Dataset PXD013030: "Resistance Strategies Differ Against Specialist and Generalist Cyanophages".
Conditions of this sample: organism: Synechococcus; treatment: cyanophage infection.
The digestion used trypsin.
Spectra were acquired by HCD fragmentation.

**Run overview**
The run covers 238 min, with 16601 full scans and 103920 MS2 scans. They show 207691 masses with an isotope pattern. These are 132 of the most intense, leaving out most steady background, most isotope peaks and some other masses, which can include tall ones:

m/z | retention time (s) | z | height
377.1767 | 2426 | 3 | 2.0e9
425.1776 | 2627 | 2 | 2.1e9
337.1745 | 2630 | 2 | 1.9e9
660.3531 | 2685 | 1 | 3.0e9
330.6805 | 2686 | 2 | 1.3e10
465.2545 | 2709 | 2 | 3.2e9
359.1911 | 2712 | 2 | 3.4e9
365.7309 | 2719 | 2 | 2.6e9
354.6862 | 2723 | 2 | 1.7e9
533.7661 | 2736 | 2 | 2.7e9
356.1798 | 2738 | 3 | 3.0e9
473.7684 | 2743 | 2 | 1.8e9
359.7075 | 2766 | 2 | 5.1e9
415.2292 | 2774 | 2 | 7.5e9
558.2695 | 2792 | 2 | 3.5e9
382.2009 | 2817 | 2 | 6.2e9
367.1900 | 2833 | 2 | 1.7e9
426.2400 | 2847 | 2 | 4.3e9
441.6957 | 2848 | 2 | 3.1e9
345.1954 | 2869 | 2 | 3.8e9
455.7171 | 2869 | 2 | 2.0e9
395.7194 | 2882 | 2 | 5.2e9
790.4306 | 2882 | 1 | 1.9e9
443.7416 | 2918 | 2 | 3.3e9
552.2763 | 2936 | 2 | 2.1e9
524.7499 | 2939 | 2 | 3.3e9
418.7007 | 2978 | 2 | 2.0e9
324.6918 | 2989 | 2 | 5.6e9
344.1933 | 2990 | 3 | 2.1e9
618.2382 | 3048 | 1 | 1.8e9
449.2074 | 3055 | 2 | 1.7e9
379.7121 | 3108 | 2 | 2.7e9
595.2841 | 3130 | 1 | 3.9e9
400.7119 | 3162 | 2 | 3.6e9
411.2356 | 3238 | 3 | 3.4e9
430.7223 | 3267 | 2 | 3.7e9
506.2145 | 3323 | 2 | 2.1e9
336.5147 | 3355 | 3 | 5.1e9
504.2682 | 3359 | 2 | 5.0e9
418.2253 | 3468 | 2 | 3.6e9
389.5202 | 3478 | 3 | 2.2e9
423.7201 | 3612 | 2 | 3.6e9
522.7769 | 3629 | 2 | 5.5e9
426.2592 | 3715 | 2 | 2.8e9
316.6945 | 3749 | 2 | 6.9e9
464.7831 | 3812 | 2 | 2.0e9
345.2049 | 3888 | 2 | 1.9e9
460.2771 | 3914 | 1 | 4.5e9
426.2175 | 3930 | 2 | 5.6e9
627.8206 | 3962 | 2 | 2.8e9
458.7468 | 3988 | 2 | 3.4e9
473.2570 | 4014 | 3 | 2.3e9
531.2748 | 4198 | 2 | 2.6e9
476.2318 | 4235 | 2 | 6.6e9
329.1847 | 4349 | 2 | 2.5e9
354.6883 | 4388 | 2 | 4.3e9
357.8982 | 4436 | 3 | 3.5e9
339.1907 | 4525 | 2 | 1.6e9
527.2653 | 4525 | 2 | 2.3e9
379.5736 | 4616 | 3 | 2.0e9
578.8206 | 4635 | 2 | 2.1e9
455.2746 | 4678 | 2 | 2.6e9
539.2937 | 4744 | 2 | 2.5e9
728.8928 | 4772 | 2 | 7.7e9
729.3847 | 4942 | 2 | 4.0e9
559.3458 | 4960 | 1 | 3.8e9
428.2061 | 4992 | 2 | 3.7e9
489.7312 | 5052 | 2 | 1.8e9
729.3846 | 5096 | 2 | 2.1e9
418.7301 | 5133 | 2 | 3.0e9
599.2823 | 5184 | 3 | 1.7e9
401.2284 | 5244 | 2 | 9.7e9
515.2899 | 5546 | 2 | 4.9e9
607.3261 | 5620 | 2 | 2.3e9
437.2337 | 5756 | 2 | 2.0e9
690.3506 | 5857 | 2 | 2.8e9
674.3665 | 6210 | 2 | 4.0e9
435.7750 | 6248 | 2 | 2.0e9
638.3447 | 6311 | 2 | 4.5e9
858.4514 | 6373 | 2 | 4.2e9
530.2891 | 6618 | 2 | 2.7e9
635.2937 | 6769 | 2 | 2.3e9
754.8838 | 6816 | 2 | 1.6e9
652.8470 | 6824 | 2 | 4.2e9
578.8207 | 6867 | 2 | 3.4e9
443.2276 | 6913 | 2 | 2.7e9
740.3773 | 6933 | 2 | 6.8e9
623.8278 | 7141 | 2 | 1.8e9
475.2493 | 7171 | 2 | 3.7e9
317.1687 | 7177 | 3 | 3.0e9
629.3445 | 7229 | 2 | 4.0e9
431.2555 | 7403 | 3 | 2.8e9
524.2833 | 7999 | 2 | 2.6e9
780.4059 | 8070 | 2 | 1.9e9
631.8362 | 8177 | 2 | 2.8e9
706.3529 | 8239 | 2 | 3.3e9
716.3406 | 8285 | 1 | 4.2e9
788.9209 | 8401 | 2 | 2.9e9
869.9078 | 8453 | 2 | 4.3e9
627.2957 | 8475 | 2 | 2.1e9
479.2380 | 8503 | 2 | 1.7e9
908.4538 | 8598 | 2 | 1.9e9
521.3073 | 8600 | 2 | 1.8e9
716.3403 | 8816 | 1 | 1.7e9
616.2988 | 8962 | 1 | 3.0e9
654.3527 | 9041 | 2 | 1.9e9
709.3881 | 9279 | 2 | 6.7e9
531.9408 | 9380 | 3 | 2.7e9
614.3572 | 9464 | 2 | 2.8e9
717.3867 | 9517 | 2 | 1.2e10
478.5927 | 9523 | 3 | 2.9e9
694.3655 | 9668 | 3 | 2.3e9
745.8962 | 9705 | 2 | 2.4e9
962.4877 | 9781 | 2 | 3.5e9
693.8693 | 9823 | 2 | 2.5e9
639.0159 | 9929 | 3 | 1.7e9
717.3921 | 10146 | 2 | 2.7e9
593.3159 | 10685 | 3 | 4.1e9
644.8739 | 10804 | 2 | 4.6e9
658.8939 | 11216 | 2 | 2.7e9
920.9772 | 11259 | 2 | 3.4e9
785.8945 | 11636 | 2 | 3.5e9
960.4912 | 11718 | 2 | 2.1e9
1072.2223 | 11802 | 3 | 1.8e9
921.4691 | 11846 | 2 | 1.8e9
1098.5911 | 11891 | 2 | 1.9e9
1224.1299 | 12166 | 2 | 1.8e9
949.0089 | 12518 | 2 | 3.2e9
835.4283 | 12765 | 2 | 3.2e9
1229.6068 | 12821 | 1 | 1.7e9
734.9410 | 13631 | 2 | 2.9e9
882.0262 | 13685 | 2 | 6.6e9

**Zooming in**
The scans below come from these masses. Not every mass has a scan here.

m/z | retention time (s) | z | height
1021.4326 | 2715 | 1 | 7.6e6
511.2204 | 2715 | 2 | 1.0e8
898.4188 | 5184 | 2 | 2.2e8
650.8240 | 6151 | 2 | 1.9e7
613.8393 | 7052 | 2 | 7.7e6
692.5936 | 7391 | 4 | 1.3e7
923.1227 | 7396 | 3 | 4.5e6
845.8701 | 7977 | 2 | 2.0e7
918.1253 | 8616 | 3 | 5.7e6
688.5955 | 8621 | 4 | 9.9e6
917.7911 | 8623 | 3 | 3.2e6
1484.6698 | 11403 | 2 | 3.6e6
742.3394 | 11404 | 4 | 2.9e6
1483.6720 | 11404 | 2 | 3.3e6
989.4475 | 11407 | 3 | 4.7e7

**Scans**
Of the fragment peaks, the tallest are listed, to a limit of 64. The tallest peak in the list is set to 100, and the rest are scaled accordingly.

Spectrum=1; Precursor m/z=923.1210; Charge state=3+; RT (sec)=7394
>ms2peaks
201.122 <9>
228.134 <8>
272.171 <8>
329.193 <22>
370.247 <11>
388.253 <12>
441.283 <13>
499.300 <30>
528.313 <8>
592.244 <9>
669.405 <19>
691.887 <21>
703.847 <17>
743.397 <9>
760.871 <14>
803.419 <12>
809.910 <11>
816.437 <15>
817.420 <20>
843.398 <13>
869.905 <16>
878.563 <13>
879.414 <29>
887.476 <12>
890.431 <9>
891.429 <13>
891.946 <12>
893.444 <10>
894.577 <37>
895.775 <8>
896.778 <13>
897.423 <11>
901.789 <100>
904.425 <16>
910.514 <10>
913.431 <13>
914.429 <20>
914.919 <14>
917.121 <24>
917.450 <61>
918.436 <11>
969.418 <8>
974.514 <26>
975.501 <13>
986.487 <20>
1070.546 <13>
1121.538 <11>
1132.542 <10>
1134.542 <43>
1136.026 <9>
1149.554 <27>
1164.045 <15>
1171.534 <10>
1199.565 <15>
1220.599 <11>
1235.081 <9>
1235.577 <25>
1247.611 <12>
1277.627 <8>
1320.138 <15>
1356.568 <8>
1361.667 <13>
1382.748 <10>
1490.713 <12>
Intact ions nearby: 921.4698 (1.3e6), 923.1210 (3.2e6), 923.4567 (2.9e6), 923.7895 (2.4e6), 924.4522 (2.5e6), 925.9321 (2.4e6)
Peaks accounted for: 272.171 = y2 +PR; 329.193 = y3 +G; 499.300 = y5 +GI; 669.405 = y7 +GI; 816.437 = y8 +M(ox); 887.476 = y9 +A; 974.514 = y10 +S; 1134.542 = y11 +C(cam); 1247.611 = y12 +L; 1361.667 = y13 +N; 1490.713 = y14 +E; 809.910 = y15++ +K; 891.429 = y16++ +Y; 1164.045 = y21++; 1199.565 = y22++ +A; 1235.081 = y23++ +A; 1320.138 = y25++ +GL; 370.247 = b4; 441.283 = b5 +A; 528.313 = b6 +S; 743.397 = b8 +SQ; 986.487 = b10 +NE; 1149.554 = b11 +Y; 1277.627 = b12 +K; 703.847 = b13++ +E; 760.871 = b14++ +N; 817.420 = b15++ +L; 897.423 = b16++ +C(cam); 910.514 = y10-CH4SO; 1070.546 = y11-CH4SO; 1132.542 = b11-NH3; 901.789 = precursor-CH4SO+++; 917.121 = precursor-H2O+++; 917.450 = precursor-NH3+++; 228.134 = internal-NL
Rank 1: KGLAASSQNEYKENLC(cam)SAM(ox)GIGIGPR (confidence 0.99)

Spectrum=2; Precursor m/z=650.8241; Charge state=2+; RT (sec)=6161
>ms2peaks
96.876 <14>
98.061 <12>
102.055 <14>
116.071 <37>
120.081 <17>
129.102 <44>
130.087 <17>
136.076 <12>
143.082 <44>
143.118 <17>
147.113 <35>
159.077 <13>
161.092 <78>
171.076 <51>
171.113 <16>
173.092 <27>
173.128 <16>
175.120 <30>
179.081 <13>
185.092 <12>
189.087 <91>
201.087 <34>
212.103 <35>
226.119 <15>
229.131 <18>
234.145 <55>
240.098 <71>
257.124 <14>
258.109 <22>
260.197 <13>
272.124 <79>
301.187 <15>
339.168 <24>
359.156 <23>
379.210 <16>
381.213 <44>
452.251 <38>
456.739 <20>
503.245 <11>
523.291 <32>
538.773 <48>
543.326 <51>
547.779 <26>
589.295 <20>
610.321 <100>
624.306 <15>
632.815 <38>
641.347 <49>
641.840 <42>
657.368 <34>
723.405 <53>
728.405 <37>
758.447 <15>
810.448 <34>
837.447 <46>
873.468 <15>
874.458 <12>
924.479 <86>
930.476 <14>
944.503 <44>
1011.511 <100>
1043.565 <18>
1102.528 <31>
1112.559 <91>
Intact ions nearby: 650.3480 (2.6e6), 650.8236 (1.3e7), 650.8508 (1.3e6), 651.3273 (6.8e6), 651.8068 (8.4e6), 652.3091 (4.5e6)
Peaks accounted for: 147.113 = y1 +K; 234.145 = y2 +S; 381.213 = y3 +F; 452.251 = y4 +A; 523.291 = y5 +A; 610.321 = y6 +S; 723.405 = y7 +L; 837.447 = y8 +N; 924.479 = y9 +S; 1011.511 = y10 +S; 1112.559 = y11 +T; 189.087 = b2 +ST; 129.102 = y1-H2O; 130.087 = y1-NH3; 547.779 = y11-H2O++; 171.076 = b2-H2O; 272.124 = b3-H2O; 359.156 = b4-H2O; 161.092 = a2; 143.082 = internal-AA; 159.077 = internal-SA; 120.081 = F immonium
Rank 1: STTSSNLSAAFSK (confidence 0.99)

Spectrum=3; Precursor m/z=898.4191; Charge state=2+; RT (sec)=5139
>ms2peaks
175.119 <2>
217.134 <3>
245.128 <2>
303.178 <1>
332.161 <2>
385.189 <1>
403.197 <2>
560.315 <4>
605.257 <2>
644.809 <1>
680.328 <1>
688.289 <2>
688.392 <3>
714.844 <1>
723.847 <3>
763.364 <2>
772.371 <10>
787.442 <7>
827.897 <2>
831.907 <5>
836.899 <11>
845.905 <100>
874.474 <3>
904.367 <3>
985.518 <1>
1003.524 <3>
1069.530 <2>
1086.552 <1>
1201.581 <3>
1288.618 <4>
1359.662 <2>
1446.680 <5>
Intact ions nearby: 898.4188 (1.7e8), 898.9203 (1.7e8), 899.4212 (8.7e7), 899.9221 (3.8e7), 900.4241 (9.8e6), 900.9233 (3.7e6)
Peaks accounted for: none made
Rank 1: not identified

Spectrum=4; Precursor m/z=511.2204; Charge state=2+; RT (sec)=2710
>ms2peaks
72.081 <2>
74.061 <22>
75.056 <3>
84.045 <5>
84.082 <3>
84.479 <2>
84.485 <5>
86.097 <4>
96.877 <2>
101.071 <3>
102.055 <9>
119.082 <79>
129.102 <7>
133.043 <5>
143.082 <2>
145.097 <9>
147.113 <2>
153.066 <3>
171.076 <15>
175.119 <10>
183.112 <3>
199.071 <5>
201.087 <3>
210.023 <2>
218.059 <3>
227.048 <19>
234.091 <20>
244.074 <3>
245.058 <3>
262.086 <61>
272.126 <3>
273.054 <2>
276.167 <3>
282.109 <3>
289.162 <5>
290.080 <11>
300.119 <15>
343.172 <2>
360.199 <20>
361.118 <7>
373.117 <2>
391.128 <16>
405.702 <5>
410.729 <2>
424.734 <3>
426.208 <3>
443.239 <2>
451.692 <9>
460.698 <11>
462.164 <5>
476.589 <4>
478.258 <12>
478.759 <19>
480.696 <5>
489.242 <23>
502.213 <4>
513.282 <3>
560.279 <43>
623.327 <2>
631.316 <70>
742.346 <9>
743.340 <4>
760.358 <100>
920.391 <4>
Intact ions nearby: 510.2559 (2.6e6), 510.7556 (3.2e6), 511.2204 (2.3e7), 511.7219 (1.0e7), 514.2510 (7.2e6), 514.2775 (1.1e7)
Peaks accounted for: 175.119 = y1 +R; 289.162 = y2 +N; 360.199 = y3 +A; 489.242 = y4 +E; 560.279 = y5 +A; 631.316 = y6 +A; 760.358 = y7 +E; 920.391 = y8 +C(cam); 460.698 = y8++; 262.086 = b2 +TC(cam); 391.128 = b3 +E; 462.164 = b4 +A; 343.172 = y3-NH3; 272.126 = y5-NH3++; 742.346 = y7-H2O; 451.692 = y8-H2O++; 244.074 = b2-H2O; 373.117 = b3-H2O; 74.061 = a1; 234.091 = a2; 502.213 = precursor-H2O++; 143.082 = internal-AA; 201.087 = internal-EA; 290.080 = internal-C(cam)E; 361.118 = internal-C(cam)EA; 84.045 = E-H2O immonium; 102.055 = E immonium; 133.043 = C(cam) immonium
Rank 1: TC(cam)EAAEANR (confidence 0.99)

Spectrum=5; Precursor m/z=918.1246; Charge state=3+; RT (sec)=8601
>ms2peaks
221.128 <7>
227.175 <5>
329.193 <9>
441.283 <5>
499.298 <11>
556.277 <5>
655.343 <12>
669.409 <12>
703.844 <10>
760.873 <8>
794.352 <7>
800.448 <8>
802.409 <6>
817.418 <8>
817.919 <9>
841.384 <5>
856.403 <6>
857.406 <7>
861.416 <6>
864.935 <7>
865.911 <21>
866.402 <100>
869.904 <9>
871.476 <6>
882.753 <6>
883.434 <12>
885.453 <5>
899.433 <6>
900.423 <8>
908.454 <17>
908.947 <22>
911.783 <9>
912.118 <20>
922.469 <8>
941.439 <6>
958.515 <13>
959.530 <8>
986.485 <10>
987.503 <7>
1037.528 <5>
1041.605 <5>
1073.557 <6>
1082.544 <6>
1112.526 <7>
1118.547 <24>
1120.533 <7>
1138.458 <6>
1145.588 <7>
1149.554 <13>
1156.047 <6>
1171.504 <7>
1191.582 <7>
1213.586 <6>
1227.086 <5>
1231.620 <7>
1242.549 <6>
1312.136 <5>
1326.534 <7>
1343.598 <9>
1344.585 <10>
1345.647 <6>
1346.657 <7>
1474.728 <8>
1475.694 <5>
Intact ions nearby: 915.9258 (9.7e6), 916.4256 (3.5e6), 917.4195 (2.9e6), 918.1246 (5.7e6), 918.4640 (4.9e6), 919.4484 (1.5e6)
Peaks accounted for: 329.193 = y3 +GPR; 499.298 = y5 +GI; 669.409 = y7 +GI; 800.448 = y8 +M; 871.476 = y9 +A; 958.515 = y10 +S; 1118.547 = y11 +C(cam); 1231.620 = y12 +L; 1345.647 = y13 +N; 1474.728 = y14 +E; 883.434 = y16++ +YK; 1112.526 = y20++; 1156.047 = y21++ +S; 1191.582 = y22++ +A; 1227.086 = y23++ +A; 1312.136 = y25++ +GL; 441.283 = b5; 986.485 = b10; 1149.554 = b11 +Y; 703.844 = b13++ +KE; 760.873 = b14++ +N; 817.418 = b15++ +L; 911.783 = precursor-H2O+++; 912.118 = precursor-NH3+++; 817.919 = b15++ isotope; 1346.657 = y13 isotope
Rank 1: KGLAASSQNEYKENLC(cam)SAMGIGIGPR as its M+1 isotope (confidence 0.99)

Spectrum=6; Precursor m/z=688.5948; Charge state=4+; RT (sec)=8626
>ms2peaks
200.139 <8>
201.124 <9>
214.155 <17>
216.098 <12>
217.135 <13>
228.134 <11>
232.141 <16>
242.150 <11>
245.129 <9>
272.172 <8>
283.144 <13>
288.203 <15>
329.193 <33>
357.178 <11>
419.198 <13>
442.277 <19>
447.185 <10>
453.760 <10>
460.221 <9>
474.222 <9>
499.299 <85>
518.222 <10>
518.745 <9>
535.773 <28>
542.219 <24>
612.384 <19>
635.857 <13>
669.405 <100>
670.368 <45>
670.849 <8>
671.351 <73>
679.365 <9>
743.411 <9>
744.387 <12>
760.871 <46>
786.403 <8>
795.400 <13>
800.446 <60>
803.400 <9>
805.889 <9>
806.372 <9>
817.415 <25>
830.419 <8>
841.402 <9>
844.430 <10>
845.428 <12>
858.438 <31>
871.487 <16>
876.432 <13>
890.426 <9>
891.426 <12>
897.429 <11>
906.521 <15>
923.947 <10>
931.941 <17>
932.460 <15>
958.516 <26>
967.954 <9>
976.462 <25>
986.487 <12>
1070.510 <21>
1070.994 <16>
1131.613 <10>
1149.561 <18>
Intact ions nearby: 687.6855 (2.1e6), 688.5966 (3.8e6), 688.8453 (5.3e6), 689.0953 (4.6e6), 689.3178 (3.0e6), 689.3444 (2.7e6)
Compared with scan 1, the neutral mass is about 15.99 Da lighter. Shared peaks include scan 1's b11, b14++, b15++, b16++, y2, y3, y5 and y7. Moved by the same mass: scan 1's y8 to 800.446, y9 to 871.487, y10 to 958.516.
Peaks accounted for: 272.172 = y2 +PR; 329.193 = y3 +G; 442.277 = y4 +I; 499.299 = y5 +G; 612.384 = y6 +I; 669.405 = y7 +G; 800.446 = y8 +M; 871.487 = y9 +A; 958.516 = y10 +S; 743.411 = b8; 986.487 = b10 +NE; 1149.561 = b11 +Y; 760.871 = b14++ +KEN; 817.415 = b15++ +L; 897.429 = b16++ +C(cam); 976.462 = b18++ +SA; 931.941 = b17-H2O++; 967.954 = b18-NH3++; 200.139 = internal-NL-CO; 216.098 = internal-SQ; 228.134 = internal-NL; 242.150 = internal-GLA; 357.178 = internal-ENL
Rank 1: KGLAASSQNEYKENLC(cam)SAMGIGIGPR (confidence 0.99)

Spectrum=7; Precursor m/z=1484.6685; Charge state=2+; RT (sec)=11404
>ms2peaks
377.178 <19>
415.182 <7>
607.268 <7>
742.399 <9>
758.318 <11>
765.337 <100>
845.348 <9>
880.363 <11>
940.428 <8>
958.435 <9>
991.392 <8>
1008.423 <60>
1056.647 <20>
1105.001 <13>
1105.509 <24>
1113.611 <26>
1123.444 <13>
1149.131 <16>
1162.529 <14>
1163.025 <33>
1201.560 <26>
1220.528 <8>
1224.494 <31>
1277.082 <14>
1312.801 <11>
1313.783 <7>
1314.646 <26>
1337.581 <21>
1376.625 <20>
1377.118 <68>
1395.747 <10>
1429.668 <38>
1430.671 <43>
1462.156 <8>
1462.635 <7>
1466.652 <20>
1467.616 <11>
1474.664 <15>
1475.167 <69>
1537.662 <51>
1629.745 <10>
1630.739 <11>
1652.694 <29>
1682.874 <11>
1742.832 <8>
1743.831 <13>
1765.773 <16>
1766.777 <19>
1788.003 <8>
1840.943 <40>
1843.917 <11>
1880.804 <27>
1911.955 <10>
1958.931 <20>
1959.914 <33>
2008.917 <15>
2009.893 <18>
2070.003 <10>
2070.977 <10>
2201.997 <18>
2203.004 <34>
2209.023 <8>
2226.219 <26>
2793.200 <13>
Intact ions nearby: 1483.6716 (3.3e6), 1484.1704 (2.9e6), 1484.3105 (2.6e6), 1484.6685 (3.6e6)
Peaks accounted for: 377.178 = y3 +SDR; 607.268 = y5 +TE; 765.337 = y7 +GT; 880.363 = y8 +D; 1008.423 = y9 +Q; 1123.444 = y10 +D; 1224.494 = y11 +T; 1337.581 = y12 +I; 1537.662 = y14 +AE; 1652.694 = y15 +D; 1765.773 = y16 +I; 1880.804 = y17 +D; 2008.917 = y18 +K; 2209.023 = y20 +SL; 1105.001 = y20++; 1162.529 = y21++ +D; 1376.625 = y25++; 415.182 = b4; 758.318 = b7 +LDD; 845.348 = b8 +S; 958.435 = b9 +L; 1201.560 = b11 +KD; 1314.646 = b12 +I; 1429.668 = b13 +D; 1629.745 = b15 +AE; 1742.832 = b16 +I; 1958.931 = b18 +TD; 2201.997 = b20 +QD; 991.392 = y9-NH3; 940.428 = b9-H2O; 1474.664 = precursor-H2O++; 1475.167 = precursor-NH3++; 1105.509 = y20++ isotope; 1163.025 = y21++ isotope; 1377.118 = y25++ isotope; 1430.671 = b13 isotope; 1630.739 = b15 isotope; 1743.831 = b16 isotope; 1766.777 = y16 isotope; 2203.004 = b20 isotope
Rank 1: VDAELDDSLKDIDAEITDQDGTTESDR as its M+2 isotope (confidence 0.99)

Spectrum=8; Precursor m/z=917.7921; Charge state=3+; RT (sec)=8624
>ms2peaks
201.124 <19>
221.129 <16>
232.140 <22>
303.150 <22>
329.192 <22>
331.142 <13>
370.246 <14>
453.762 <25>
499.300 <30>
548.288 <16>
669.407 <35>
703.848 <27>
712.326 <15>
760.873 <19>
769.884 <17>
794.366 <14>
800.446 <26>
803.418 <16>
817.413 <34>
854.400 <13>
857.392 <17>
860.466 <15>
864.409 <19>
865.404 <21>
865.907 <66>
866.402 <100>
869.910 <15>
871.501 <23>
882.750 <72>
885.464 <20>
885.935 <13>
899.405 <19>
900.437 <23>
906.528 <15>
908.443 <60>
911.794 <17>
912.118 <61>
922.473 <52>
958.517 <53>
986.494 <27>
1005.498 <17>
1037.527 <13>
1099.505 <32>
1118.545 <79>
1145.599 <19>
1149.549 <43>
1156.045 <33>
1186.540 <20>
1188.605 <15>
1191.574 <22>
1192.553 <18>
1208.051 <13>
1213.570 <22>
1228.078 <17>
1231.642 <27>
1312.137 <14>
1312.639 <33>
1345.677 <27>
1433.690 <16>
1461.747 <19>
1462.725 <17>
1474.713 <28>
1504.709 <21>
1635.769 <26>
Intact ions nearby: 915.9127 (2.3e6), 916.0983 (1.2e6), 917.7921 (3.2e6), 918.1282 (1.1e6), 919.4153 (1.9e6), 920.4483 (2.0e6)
The same neutral mass as scan 6, at another charge and at about the same time. The peaks in common include that scan's b11, b14++, b15++, y3, y5, y7, y8 and y10.
Peaks accounted for: 329.192 = y3 +GPR; 499.300 = y5 +GI; 669.407 = y7 +GI; 800.446 = y8 +M; 958.517 = y10 +SA; 1118.545 = y11 +C(cam); 1231.642 = y12 +L; 1345.677 = y13 +N; 1474.713 = y14 +E; 1156.045 = y21++; 1191.574 = y22++ +A; 1312.137 = y25++ +GLA; 370.246 = b4; 986.494 = b10; 1149.549 = b11 +Y; 703.848 = b13++ +KE; 760.873 = b14++ +N; 817.413 = b15++ +L; 911.794 = precursor-H2O+++; 912.118 = precursor-NH3+++; 1312.639 = y25++ isotope
Rank 1: KGLAASSQNEYKENLC(cam)SAMGIGIGPR (confidence 0.99)

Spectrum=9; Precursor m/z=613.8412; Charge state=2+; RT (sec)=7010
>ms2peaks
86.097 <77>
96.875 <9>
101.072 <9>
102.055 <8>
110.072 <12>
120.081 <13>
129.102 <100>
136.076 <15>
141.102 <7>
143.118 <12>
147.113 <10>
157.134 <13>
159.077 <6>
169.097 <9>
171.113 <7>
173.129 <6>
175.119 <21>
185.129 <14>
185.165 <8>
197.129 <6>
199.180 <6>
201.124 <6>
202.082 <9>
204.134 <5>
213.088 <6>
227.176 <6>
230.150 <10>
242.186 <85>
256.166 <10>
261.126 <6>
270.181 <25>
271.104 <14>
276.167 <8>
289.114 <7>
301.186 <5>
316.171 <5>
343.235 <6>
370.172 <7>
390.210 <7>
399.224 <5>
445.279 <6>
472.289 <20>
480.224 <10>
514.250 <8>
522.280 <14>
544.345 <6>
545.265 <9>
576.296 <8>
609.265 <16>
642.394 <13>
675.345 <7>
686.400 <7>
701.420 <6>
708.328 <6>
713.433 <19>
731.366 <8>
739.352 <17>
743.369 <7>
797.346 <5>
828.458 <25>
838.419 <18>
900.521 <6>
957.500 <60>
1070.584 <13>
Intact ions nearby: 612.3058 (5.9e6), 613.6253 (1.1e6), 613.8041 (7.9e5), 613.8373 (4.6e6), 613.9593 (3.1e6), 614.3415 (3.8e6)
Peaks accounted for: 175.119 = y1 +R; 276.167 = y2 +T; 472.289 = y4 +PV; 642.394 = y6 +GL; 713.433 = y7 +A; 828.458 = y8 +D; 957.500 = y9 +E; 1070.584 = y10 +L; 270.181 = b2 +(cam)-VL; 399.224 = b3 +E; 514.250 = b4 +D; 129.102 = a1; 242.186 = a2; 143.118 = internal-GL-CO; 171.113 = internal-GL; 173.129 = internal-VT-CO; 197.129 = internal-PV; 201.124 = internal-VT; 86.097 = L/I immonium; 102.055 = E immonium
Rank 1: (cam)-VLEDAGLPVTR (confidence 0.85) / another sequence or form (confidence 0.15)

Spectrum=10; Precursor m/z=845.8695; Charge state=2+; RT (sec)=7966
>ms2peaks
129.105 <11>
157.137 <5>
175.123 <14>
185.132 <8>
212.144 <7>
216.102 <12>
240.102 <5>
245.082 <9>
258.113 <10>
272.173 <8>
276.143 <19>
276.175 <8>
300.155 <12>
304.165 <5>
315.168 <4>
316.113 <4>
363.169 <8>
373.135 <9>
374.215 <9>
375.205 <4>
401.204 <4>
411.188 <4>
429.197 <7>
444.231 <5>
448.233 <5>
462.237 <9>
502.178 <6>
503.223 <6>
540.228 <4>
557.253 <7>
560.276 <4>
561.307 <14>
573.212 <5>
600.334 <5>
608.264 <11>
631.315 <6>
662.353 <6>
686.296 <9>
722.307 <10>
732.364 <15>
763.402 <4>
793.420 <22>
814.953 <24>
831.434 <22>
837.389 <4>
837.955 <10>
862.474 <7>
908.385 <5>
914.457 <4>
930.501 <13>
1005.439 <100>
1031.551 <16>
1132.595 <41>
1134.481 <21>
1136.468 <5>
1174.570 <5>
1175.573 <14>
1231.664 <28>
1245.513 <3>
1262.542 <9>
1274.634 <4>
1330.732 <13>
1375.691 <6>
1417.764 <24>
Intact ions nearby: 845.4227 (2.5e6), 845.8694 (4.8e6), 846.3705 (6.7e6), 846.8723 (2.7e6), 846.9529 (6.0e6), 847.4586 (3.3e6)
Peaks accounted for: 448.233 = y3 +C(cam)IR; 608.264 = y4 +C(cam); 722.307 = y5 +N; 908.385 = y6 +W; 1005.439 = y7 +P; 503.223 = y7++; 1134.481 = y8 +E; 1262.542 = y9 +Q; 300.155 = b3 +LAD; 429.197 = b4 +E; 557.253 = b5 +Q; 686.296 = b6 +E; 1245.513 = y9-NH3; 411.188 = b4-H2O; 540.228 = b5-NH3; 401.204 = a4; 316.113 = internal-ADE; 373.135 = internal-DEQ; 502.178 = internal-DEQE
Rank 1: LADEQEPWNC(cam)C(cam)IR (confidence 0.99)

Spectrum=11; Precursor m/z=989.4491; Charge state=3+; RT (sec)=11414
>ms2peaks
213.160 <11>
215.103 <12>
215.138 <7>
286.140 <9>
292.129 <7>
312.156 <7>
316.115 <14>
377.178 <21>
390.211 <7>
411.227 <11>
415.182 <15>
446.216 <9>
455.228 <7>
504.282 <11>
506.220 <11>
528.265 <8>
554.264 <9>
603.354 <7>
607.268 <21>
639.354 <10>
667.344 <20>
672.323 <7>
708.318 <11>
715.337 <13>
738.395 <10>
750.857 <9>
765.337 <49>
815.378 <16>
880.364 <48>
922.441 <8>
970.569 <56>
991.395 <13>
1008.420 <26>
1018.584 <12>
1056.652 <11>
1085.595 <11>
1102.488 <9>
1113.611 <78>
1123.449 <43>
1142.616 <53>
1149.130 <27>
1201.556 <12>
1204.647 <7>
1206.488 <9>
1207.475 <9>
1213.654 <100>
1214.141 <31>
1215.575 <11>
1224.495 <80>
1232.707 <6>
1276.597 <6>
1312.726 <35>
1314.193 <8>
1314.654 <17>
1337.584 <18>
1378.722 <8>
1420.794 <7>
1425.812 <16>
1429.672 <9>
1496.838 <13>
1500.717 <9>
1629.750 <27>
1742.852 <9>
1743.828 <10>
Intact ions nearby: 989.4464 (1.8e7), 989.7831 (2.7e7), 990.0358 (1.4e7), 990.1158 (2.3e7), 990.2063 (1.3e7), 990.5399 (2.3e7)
Peaks accounted for: 377.178 = y3 +SDR; 506.220 = y4 +E; 607.268 = y5 +T; 708.318 = y6 +T; 765.337 = y7 +G; 880.364 = y8 +D; 1008.420 = y9 +Q; 1123.449 = y10 +D; 1224.495 = y11 +T; 1337.584 = y12 +I; 215.103 = b2 +VD; 286.140 = b3 +A; 415.182 = b4 +E; 528.265 = b5 +L; 1201.556 = b11; 1314.654 = b12 +I; 1429.672 = b13 +D; 715.337 = b13++; 1500.717 = b14 +A; 750.857 = b14++; 1629.750 = b15 +E; 815.378 = b15++; 1742.852 = b16 +I; 922.441 = b17++ +T; 991.395 = y9-NH3; 1206.488 = y11-H2O; 1207.475 = y11-NH3; 215.138 = internal-IT; 316.115 = internal-DAE
Rank 1: VDAELDDSLKDIDAEITDQDGTTESDR (confidence 0.99)
Further peaks fit a co-eluting peptide: YVGYALVAGDPSILAVNTR/2 at m/z 990.04, with 390.211 = y3; 554.264 = b5; 667.344 = b6; 970.569 = y9; 1085.595 = y10; 1142.616 = y11; 1213.654 = y12; 1312.726 = y13; 1425.812 = y14; 1496.838 = y15

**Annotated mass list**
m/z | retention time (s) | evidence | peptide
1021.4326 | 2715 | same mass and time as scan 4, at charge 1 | TC(cam)EAAEANR
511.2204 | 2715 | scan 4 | TC(cam)EAAEANR
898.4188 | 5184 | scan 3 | unassigned
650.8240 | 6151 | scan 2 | STTSSNLSAAFSK
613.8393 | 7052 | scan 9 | (cam)-VLEDAGLPVTR
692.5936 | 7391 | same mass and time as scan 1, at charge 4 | KGLAASSQNEYKENLC(cam)SAM(ox)GIGIGPR
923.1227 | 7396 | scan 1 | KGLAASSQNEYKENLC(cam)SAM(ox)GIGIGPR
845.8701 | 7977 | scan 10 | LADEQEPWNC(cam)C(cam)IR
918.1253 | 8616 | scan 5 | KGLAASSQNEYKENLC(cam)SAMGIGIGPR as its M+1 isotope
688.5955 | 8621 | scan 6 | KGLAASSQNEYKENLC(cam)SAMGIGIGPR
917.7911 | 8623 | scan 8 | KGLAASSQNEYKENLC(cam)SAMGIGIGPR
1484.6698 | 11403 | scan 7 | VDAELDDSLKDIDAEITDQDGTTESDR as its M+2 isotope
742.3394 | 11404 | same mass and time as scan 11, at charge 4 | VDAELDDSLKDIDAEITDQDGTTESDR
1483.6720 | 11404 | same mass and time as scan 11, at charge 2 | VDAELDDSLKDIDAEITDQDGTTESDR
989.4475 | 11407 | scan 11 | VDAELDDSLKDIDAEITDQDGTTESDR